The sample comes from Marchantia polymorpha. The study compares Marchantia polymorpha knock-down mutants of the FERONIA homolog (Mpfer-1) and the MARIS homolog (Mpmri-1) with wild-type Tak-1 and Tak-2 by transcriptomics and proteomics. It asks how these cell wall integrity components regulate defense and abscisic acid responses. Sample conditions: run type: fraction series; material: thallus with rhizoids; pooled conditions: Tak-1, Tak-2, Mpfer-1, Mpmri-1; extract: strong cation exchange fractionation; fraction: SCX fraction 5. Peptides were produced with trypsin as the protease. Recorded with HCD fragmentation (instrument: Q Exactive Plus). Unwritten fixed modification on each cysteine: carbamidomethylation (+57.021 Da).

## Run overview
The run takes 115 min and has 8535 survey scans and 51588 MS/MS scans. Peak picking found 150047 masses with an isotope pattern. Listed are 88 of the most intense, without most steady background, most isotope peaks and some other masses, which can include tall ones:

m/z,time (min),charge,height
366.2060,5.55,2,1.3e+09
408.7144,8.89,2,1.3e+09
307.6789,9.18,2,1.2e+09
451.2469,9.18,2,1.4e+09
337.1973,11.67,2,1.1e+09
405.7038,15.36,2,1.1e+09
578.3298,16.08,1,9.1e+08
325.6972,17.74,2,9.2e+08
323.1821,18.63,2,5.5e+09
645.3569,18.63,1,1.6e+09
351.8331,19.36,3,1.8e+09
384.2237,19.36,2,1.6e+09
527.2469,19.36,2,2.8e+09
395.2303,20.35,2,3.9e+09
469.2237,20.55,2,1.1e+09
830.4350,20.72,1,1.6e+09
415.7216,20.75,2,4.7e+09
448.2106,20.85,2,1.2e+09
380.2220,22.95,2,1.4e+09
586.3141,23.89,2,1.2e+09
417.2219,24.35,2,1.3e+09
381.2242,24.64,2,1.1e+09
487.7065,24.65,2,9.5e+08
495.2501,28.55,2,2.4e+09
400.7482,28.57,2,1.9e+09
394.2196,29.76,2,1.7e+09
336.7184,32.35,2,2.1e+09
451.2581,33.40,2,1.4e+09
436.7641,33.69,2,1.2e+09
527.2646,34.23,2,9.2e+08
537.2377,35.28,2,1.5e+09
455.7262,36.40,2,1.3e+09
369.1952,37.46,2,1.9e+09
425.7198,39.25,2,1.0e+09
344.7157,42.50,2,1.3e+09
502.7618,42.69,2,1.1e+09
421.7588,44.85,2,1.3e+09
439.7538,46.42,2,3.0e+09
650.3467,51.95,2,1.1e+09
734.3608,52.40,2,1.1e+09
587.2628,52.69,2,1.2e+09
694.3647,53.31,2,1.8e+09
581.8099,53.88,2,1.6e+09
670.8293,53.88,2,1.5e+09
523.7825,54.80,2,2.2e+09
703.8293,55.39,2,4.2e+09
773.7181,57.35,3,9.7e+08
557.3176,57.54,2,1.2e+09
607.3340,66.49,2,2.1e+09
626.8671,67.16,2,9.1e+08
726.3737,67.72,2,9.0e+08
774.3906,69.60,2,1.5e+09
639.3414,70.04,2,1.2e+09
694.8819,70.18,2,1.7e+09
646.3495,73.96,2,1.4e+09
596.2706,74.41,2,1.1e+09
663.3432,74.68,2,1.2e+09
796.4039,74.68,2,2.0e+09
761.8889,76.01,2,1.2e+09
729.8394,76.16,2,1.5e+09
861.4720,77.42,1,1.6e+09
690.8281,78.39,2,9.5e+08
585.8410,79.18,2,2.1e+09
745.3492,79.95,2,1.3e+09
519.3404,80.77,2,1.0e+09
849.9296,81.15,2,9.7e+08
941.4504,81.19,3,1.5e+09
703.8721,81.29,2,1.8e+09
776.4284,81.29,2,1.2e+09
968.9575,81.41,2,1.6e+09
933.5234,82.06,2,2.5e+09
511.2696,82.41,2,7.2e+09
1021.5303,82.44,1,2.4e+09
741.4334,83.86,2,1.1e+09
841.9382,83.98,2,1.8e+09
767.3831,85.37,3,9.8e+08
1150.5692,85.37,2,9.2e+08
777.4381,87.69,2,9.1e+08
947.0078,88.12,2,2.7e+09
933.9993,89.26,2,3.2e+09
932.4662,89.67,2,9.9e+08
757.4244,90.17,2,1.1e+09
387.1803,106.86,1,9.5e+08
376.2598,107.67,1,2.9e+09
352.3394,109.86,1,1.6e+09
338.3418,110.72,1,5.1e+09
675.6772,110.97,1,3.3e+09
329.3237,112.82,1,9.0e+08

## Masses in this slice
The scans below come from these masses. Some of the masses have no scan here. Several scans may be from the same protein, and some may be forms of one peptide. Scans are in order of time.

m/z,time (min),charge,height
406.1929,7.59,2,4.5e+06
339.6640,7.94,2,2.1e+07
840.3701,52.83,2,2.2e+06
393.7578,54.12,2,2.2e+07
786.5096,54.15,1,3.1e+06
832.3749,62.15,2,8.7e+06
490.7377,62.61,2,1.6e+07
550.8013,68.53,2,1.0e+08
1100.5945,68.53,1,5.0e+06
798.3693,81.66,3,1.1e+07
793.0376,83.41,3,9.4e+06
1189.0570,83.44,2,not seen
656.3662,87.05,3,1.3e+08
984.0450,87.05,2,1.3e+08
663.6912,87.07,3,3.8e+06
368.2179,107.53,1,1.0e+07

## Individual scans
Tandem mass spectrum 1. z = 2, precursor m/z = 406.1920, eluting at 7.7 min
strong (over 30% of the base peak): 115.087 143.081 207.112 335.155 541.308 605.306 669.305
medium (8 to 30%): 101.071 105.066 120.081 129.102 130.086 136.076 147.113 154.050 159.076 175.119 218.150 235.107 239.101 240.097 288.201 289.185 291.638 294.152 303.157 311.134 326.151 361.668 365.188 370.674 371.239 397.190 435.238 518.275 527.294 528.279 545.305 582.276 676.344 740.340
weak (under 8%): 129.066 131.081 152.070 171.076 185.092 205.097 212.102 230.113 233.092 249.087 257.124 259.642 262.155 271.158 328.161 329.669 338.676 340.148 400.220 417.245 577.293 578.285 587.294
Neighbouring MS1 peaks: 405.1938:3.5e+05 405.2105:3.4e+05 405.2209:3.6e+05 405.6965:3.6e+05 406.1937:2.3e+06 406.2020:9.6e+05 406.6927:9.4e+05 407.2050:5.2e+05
Ranking:
- AASM[Oxidation]M[Oxidation]LR | 99%
From: oligopeptidase A (MARPO_0137s0031, A0A2R6W735)
Assigned peaks: y1 = 175.119, y2 = 288.201, y3 = 435.238, y4 = 582.276, y4 2+ = 291.638, y5 = 669.305, y5 2+ = 335.155, y6 = 740.340, y6 2+ = 370.674, b2 = 143.081, b3 = 230.113, y3-CH4SO = 371.239, y4-CH4SO = 518.275, y4-CH4SO 2+ = 259.642, y5-CH4SO = 605.306, y5-CH4SO 2+ = 303.157, y5-H2O 2+ = 326.151, y6-CH4SO = 676.344, y6-CH4SO 2+ = 338.676, y6-H2O 2+ = 361.668, b3-H2O = 212.102, a2 = 115.087, parent-H2O 2+ = 397.190

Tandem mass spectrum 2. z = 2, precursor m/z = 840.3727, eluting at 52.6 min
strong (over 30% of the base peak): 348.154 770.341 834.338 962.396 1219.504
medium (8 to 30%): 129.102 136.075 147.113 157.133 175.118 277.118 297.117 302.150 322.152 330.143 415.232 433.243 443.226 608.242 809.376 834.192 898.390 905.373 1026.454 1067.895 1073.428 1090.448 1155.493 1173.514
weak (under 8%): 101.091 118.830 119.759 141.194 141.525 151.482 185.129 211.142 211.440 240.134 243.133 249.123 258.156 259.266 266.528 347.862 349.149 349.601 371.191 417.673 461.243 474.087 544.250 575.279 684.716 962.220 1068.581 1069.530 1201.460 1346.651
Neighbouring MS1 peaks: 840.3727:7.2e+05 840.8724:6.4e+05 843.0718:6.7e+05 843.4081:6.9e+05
Ranking:
- EFAIEQGAPEGNDM[Oxidation]R | 99%
From: oligopeptidase A (MARPO_0137s0031, A0A2R6W735)
Assigned peaks: y1 = 175.118, y2 = 322.152, y5 = 608.242, y7 = 834.338, y7 2+ = 417.673, y8 = 905.373, y9 = 962.396, y10 = 1090.448, y11 = 1219.504, b2 = 277.118, b3 = 348.154, b4 = 461.243, y2-CH4SO = 258.156, y7-CH4SO = 770.341, y10-CH4SO = 1026.454, y10-NH3 = 1073.428, y11-CH4SO = 1155.493, b3-H2O = 330.143, b4-H2O = 443.226, a2 = 249.123, a4 = 433.243, internal AI-CO = 157.133, internal AI = 185.129, internal IE = 243.133, internal IEQ = 371.191

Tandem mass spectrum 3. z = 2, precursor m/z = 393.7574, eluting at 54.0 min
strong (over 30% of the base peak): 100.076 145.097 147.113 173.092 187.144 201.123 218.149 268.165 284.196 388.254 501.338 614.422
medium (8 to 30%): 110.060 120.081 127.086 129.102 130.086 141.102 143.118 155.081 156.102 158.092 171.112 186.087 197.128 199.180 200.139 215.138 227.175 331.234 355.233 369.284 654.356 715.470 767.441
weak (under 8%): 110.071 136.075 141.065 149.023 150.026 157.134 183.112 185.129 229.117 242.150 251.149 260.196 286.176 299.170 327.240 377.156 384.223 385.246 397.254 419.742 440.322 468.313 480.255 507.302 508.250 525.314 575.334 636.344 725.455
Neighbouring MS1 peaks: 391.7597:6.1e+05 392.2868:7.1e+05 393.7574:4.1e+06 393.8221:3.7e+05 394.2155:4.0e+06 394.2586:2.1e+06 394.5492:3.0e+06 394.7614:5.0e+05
Ranking:
- ATLLGIAK | 99%
From: oligopeptidase A (MARPO_0137s0031, A0A2R6W735)
Assigned peaks: y1 = 147.113, y2 = 218.149, y3 = 331.234, y4 = 388.254, y5 = 501.338, y6 = 614.422, y7 = 715.470, b2 = 173.092, b3 = 286.176, y1-H2O = 129.102, y1-NH3 = 130.086, y2-H2O = 200.139, y2-NH3 = 201.123, b2-H2O = 155.081, b3-H2O = 268.165, a2 = 145.097, parent-NH3 2+ = 385.246, internal LG-CO = 143.118, internal IA-CO = 157.134, internal LG = 171.112, internal IA = 185.129, internal TL-CO = 187.144, internal TL-H2O = 197.128, internal LL-CO = 199.180, internal TL = 215.138, internal LL = 227.175, internal GIA = 242.150, internal LLG = 284.196, internal LGIA = 355.233
Likely interfering peptide: DINALEQHIK [z=3] - b2 = 229.117, y2 = 260.196, y3 = 397.254, y4 = 525.314, y5 = 654.356, y6 = 767.441

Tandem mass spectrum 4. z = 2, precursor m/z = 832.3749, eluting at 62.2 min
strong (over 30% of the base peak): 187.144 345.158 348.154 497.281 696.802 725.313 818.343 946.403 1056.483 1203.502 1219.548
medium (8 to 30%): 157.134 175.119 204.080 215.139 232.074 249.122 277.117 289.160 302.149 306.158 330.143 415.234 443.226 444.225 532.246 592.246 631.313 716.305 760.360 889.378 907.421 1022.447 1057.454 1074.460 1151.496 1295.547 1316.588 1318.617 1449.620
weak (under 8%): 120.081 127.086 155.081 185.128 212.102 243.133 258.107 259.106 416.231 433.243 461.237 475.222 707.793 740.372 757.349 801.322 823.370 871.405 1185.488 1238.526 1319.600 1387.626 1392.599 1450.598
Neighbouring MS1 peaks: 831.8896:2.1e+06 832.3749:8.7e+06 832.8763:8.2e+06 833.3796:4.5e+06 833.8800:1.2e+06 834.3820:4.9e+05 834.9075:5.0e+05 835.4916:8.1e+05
Compared with scan 2, the neutral mass is about 16.00 Da lighter. The peaks in common include scan 2's b2, b3, b4 and y1. Moved by the same mass: that scan's y2 to 306.158, y5 to 592.246, y7 to 818.343, y8 to 889.378, y9 to 946.403.
Ranking:
- EFAIEQGAPEGNDMR | 99%
From: oligopeptidase A (MARPO_0137s0031, A0A2R6W735)
Assigned peaks: y1 = 175.119, y2 = 306.158, y5 = 592.246, y7 = 818.343, y8 = 889.378, y9 = 946.403, y10 = 1074.460, y11 = 1203.502, y12 = 1316.588, y13 = 1387.626, b2 = 277.117, b3 = 348.154, b4 = 461.237, y7-NH3 = 801.322, y11-H2O = 1185.488, b2-H2O = 259.106, b3-H2O = 330.143, b4-H2O = 443.226, b7-H2O = 757.349, a2 = 249.122, a4 = 433.243, parent-H2O 2+ = 823.370, internal AI-CO = 157.134, internal AI = 185.128, internal IE = 243.133, internal EQ = 258.107, imm. F = 120.081
Likely interfering peptide: TIGPGSEDFEVGGENR [z=2] - b2 = 215.139, y2 = 289.160, y4 = 475.222, y5 = 532.246, y6 = 631.313, y7 = 760.360, y8 = 907.421, y9 = 1022.447, y10 = 1151.496, y11 = 1238.526, y12 = 1295.547, y13 = 1392.599, y14 = 1449.620

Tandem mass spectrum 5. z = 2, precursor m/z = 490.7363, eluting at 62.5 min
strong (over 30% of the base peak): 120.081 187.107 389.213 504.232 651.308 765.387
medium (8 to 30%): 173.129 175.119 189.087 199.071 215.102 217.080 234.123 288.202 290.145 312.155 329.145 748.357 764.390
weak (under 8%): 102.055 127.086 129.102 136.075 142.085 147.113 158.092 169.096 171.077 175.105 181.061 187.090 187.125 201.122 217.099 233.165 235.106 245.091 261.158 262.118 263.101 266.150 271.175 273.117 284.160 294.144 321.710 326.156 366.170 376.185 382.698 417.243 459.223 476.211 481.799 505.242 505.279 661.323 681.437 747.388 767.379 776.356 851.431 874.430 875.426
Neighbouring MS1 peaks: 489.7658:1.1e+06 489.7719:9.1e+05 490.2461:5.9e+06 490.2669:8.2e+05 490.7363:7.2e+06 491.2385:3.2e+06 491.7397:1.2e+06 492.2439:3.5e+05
Ranking:
- ESLFDVDR | 99%
From: oligopeptidase A (MARPO_0137s0031, A0A2R6W735)
Assigned peaks: y1 = 175.119, y2 = 290.145, y3 = 389.213, y4 = 504.232, y5 = 651.308, y5 2+ = 326.156, y6 = 764.390, y6 2+ = 382.698, y7 = 851.431, b2 = 217.080, y1-NH3 = 158.092, y2-NH3 = 273.117, b2-H2O = 199.071, b3-H2O = 312.155, b4-H2O = 459.223, a1 = 102.055, a2 = 189.087, internal SL-CO = 173.129, internal DV-CO = 187.107, internal SL = 201.122, internal DV = 215.102, internal LF-CO = 233.165, internal FD-CO = 235.106, internal LF = 261.158, internal FD = 263.101, internal LFD = 376.185, imm. F = 120.081

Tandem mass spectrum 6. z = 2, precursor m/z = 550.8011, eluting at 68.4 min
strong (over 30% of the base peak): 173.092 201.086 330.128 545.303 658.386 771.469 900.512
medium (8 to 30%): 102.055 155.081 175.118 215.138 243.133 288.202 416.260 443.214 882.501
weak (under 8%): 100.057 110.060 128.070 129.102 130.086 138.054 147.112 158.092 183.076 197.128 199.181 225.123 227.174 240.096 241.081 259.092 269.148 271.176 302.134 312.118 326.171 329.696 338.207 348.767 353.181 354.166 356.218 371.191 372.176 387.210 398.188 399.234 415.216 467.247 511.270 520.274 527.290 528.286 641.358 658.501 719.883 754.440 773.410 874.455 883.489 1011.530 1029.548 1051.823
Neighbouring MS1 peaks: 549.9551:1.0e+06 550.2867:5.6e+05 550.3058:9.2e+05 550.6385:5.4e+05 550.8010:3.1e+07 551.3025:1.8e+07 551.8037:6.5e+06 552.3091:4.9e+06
Ranking:
- AEELLEQLR | 99%
From: oligopeptidase A (MARPO_0137s0031, A0A2R6W735)
Assigned peaks: y1 = 175.118, y2 = 288.202, y3 = 416.260, y4 = 545.303, y5 = 658.386, y5 2+ = 329.696, y6 = 771.469, y7 = 900.512, y8 = 1029.548, b2 = 201.086, b3 = 330.128, b4 = 443.214, y1-NH3 = 158.092, y2-NH3 = 271.176, y3-NH3 = 399.234, y4-H2O = 527.290, y5-NH3 = 641.358, y6-NH3 = 754.440, y7-H2O = 882.501, y7-NH3 = 883.489, b2-H2O = 183.076, b3-H2O = 312.118, a2 = 173.092, a3 = 302.134, a4 = 415.216, internal LL-CO = 199.181, internal EL-CO = 215.138, internal EL-H2O = 225.123, internal LL = 227.174, internal EE-H2O = 241.081, internal EL = 243.133, internal EE = 259.092, internal ELL-H2O = 338.207, internal LEQ-H2O = 353.181, internal EEL-H2O = 354.166, internal ELL = 356.218, internal LEQ = 371.191, internal EEL = 372.176, imm. E = 102.055

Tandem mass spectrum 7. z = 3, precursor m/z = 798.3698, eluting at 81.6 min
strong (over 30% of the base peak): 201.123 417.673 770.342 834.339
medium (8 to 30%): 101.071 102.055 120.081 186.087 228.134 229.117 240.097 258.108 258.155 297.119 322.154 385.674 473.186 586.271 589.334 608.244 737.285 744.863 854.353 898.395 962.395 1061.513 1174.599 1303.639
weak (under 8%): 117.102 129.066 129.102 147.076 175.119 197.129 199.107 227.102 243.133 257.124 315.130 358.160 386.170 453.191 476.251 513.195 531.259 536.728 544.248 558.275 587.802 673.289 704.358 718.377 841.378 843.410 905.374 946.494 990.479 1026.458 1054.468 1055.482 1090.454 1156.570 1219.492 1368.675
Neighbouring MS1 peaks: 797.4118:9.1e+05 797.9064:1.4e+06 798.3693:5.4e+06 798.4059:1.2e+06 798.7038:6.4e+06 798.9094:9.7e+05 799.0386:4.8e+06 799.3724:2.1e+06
Compared with scan 2, the neutral mass is about 713.36 Da heavier. The peaks in common include that scan's y2, y5, y7, y7 2+, y8, y9, y10 and y11. Moved by the same mass: scan 2's b2 to 990.479 (b8 here), b3 to 1061.513 (b9 here), b4 to 1174.599 (b10 here).
Ranking:
- DLEDLKEFAIEQGAPEGNDM[Oxidation]R | 99%
From: oligopeptidase A (MARPO_0137s0031, A0A2R6W735)
Assigned peaks: y1 = 175.119, y2 = 322.154, y5 = 608.244, y6 = 737.285, y7 = 834.339, y7 2+ = 417.673, y8 = 905.374, y8 2+ = 453.191, y9 = 962.395, y10 = 1090.454, y11 = 1219.492, b2 = 229.117, b3 = 358.160, b4 = 473.186, b5 = 586.271, b7 = 843.410, b8 = 990.479, b9 = 1061.513, b9 2+ = 531.259, b10 = 1174.599, b10 2+ = 587.802, b11 = 1303.639, b13 2+ = 744.863, y2-CH4SO = 258.155, y5-CH4SO = 544.248, y6-CH4SO = 673.289, y7-CH4SO = 770.342, y7-CH4SO 2+ = 385.674, y8-CH4SO = 841.378, y9-CH4SO = 898.395, y10-CH4SO = 1026.458, y10-H2O 2+ = 536.728, a2 = 201.123, a5 = 558.275, internal GA = 129.066, internal QG = 186.087, internal PE-CO = 199.107, internal PE = 227.102, internal EQ-H2O = 240.097, internal LE = 243.133, internal QGA = 257.124, internal EQ = 258.108, internal EQG-H2O = 297.119, internal EQG = 315.130, internal KEFA = 476.251, internal PEGND = 513.195, imm. Q = 101.071, imm. E = 102.055, imm. F = 120.081

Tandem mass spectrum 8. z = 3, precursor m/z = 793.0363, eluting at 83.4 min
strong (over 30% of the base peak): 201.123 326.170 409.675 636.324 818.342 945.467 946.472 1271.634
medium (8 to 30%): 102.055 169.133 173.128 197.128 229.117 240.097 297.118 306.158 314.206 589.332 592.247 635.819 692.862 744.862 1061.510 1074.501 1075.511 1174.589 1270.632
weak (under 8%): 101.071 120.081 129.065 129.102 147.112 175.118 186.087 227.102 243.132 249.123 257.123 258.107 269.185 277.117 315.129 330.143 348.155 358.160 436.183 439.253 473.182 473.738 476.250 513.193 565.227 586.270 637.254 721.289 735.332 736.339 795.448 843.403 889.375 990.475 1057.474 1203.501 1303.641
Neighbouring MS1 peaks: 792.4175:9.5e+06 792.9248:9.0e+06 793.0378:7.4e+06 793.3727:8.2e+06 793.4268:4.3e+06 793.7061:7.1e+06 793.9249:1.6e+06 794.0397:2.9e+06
Relative to scan 7, the neutral mass is about 16.00 Da lighter. Shared peaks include that scan's b5, b7, b8, b9, b10, b11, b13 2+ and y1. Shifted by that mass, divided by the ion's charge: that scan's y2 to 306.158, y5 to 592.247, y6 to 721.289, y7 to 818.342, y7 2+ to 409.675.
Ranking:
- DLEDLKEFAIEQGAPEGNDMR | 99%
From: oligopeptidase A (MARPO_0137s0031, A0A2R6W735)
Assigned peaks: y1 = 175.118, y2 = 306.158, y5 = 592.247, y6 = 721.289, y7 = 818.342, y7 2+ = 409.675, y8 = 889.375, y11 = 1203.501, b2 = 229.117, b3 = 358.160, b4 = 473.182, b5 = 586.270, b7 = 843.403, b8 = 990.475, b9 = 1061.510, b10 = 1174.589, b11 = 1303.641, b13 2+ = 744.862, a2 = 201.123, internal QGA = 257.123, internal EQG-H2O = 297.118, internal EQG = 315.129, internal EFA-H2O = 330.143, internal EFA = 348.155, internal KEFA = 476.250, internal PEGND = 513.193, imm. Q = 101.071, imm. E = 102.055, imm. F = 120.081

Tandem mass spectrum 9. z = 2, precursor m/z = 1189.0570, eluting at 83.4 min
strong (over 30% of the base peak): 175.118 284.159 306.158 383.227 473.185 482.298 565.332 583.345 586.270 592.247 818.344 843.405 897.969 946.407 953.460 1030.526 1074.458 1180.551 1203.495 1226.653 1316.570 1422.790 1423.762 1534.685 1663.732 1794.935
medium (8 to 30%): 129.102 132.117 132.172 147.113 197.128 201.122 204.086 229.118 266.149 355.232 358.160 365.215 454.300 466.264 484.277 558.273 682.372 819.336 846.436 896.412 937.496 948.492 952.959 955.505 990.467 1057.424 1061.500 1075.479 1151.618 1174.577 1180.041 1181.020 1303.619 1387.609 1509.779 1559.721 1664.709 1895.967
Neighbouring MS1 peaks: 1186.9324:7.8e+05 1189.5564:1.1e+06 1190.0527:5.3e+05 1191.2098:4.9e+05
Same neutral mass as scan 8, in a different charge state and at about the same time. The peaks in common include scan 8's b9, b10, b11, y1, y2, y5, y7 and y11.
Ranking:
- DLEDLKEFAIEQGAPEGNDMR | 99%
From: oligopeptidase A (MARPO_0137s0031, A0A2R6W735)
Assigned peaks: y1 = 175.118, y2 = 306.158, y5 = 592.247, y7 = 818.344, y9 = 946.407, y10 = 1074.458, y11 = 1203.495, y12 = 1316.570, y13 = 1387.609, y14 = 1534.685, y15 = 1663.732, y16 2+ = 896.412, y17 2+ = 952.959, b2 = 229.118, b3 = 358.160, b4 = 473.185, b5 = 586.270, b7 = 843.405, b8 = 990.467, b9 = 1061.500, b10 = 1174.577, b11 = 1303.619, y10-NH3 = 1057.424, a2 = 201.122, a5 = 558.273, parent-H2O 2+ = 1180.041, parent-NH3 2+ = 1180.551, y17 2+ 13C = 953.460
Likely interfering peptide: VPSVVTPTSSPVPVPSPTPASAFR [z=2] - b2 = 197.128, b3 = 284.159, b4 = 383.227, b5 = 482.298, b6 = 583.345, b10 = 955.505, y10 = 1030.526, b12 = 1151.618, y12 = 1226.653, y18 = 1794.935, y19 = 1895.967

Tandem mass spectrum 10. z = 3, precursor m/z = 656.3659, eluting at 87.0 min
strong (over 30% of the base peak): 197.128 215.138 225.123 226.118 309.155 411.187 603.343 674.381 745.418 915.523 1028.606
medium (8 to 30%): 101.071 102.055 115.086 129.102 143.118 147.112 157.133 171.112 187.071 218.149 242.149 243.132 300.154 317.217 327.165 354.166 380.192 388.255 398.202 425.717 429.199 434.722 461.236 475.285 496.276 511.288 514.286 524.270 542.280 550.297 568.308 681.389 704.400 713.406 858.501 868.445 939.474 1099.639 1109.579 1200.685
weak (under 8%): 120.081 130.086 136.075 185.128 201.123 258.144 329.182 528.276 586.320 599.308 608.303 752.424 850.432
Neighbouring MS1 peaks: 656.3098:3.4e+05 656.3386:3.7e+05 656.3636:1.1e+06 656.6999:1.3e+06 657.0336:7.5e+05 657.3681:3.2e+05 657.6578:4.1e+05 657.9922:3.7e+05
Ranking:
- EIEGLPQTALGLAAQSAVAK | 99%
From: oligopeptidase A (MARPO_0137s0031, A0A2R6W735)
Assigned peaks: y1 = 147.112, y2 = 218.149, y3 = 317.217, y4 = 388.255, y5 = 475.285, y6 = 603.343, y7 = 674.381, y8 = 745.418, y9 = 858.501, y10 = 915.523, y11 = 1028.606, y12 = 1099.639, y13 = 1200.685, y15 2+ = 713.406, b2 = 243.132, b4 = 429.199, b5 = 542.280, b8 = 868.445, b9 = 939.474, b11 = 1109.579, y1-H2O = 129.102, y1-NH3 = 130.086, y2-NH3 = 201.123, y6-NH3 = 586.320, y7-NH3 2+ = 329.182, y15-H2O 2+ = 704.400, b2-H2O = 225.123, b3-H2O = 354.166, b4-H2O = 411.187, b5-H2O = 524.270, b8-H2O = 850.432, a1 = 102.055, a2 = 215.138, a5 = 514.286, internal GL-CO = 143.118, internal AL-CO = 157.133, internal GL = 171.112, internal AL = 185.128, internal EG = 187.071, internal PQ = 226.118, internal ALG = 242.149, internal SAV = 258.144, internal IEG = 300.154, internal PQT-H2O = 309.155, internal PQT = 327.165, internal PQTA = 398.202, internal PQTAL = 511.288, internal PQTALG = 568.308, imm. Q = 101.071

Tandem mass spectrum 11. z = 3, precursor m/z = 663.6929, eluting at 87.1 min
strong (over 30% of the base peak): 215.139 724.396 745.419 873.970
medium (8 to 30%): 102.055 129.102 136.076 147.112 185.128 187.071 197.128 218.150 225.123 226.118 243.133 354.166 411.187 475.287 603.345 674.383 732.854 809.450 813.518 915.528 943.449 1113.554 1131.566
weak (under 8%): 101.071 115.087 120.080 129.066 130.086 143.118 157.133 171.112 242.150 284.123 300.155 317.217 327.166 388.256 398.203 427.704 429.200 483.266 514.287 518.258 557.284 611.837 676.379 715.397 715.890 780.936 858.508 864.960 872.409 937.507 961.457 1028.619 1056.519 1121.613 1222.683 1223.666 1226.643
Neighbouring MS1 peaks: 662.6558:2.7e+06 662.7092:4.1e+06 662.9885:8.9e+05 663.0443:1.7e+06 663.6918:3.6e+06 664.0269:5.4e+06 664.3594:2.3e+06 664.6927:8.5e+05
Ranking: unknown

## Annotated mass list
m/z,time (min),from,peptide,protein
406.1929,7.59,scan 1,AASM[Oxidation]M[Oxidation]LR,oligopeptidase A (A0A2R6W735)
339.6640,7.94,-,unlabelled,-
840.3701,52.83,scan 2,EFAIEQGAPEGNDM[Oxidation]R,oligopeptidase A (A0A2R6W735)
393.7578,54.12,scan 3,ATLLGIAK,oligopeptidase A (A0A2R6W735)
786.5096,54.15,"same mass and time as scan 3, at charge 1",ATLLGIAK,oligopeptidase A (A0A2R6W735)
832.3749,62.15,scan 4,EFAIEQGAPEGNDMR,oligopeptidase A (A0A2R6W735)
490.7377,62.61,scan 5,ESLFDVDR,oligopeptidase A (A0A2R6W735)
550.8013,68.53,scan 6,AEELLEQLR,oligopeptidase A (A0A2R6W735)
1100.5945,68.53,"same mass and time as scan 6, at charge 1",AEELLEQLR,oligopeptidase A (A0A2R6W735)
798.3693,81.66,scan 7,DLEDLKEFAIEQGAPEGNDM[Oxidation]R,oligopeptidase A (A0A2R6W735)
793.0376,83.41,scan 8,DLEDLKEFAIEQGAPEGNDMR,oligopeptidase A (A0A2R6W735)
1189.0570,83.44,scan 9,DLEDLKEFAIEQGAPEGNDMR,oligopeptidase A (A0A2R6W735)
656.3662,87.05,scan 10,EIEGLPQTALGLAAQSAVAK,oligopeptidase A (A0A2R6W735)
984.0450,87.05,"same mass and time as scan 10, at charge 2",EIEGLPQTALGLAAQSAVAK,oligopeptidase A (A0A2R6W735)
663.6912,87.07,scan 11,unlabelled,-
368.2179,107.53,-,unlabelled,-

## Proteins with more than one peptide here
- Scans 1, 2, 3, 4, 5, 6, 7, 8, 9 and 10: 7 peptides of oligopeptidase A (MARPO_0137s0031, A0A2R6W735). These scans cover residues 322-341, 431-439, 449-469, 657-664, 688-694 and 715-722 of its 832 residues.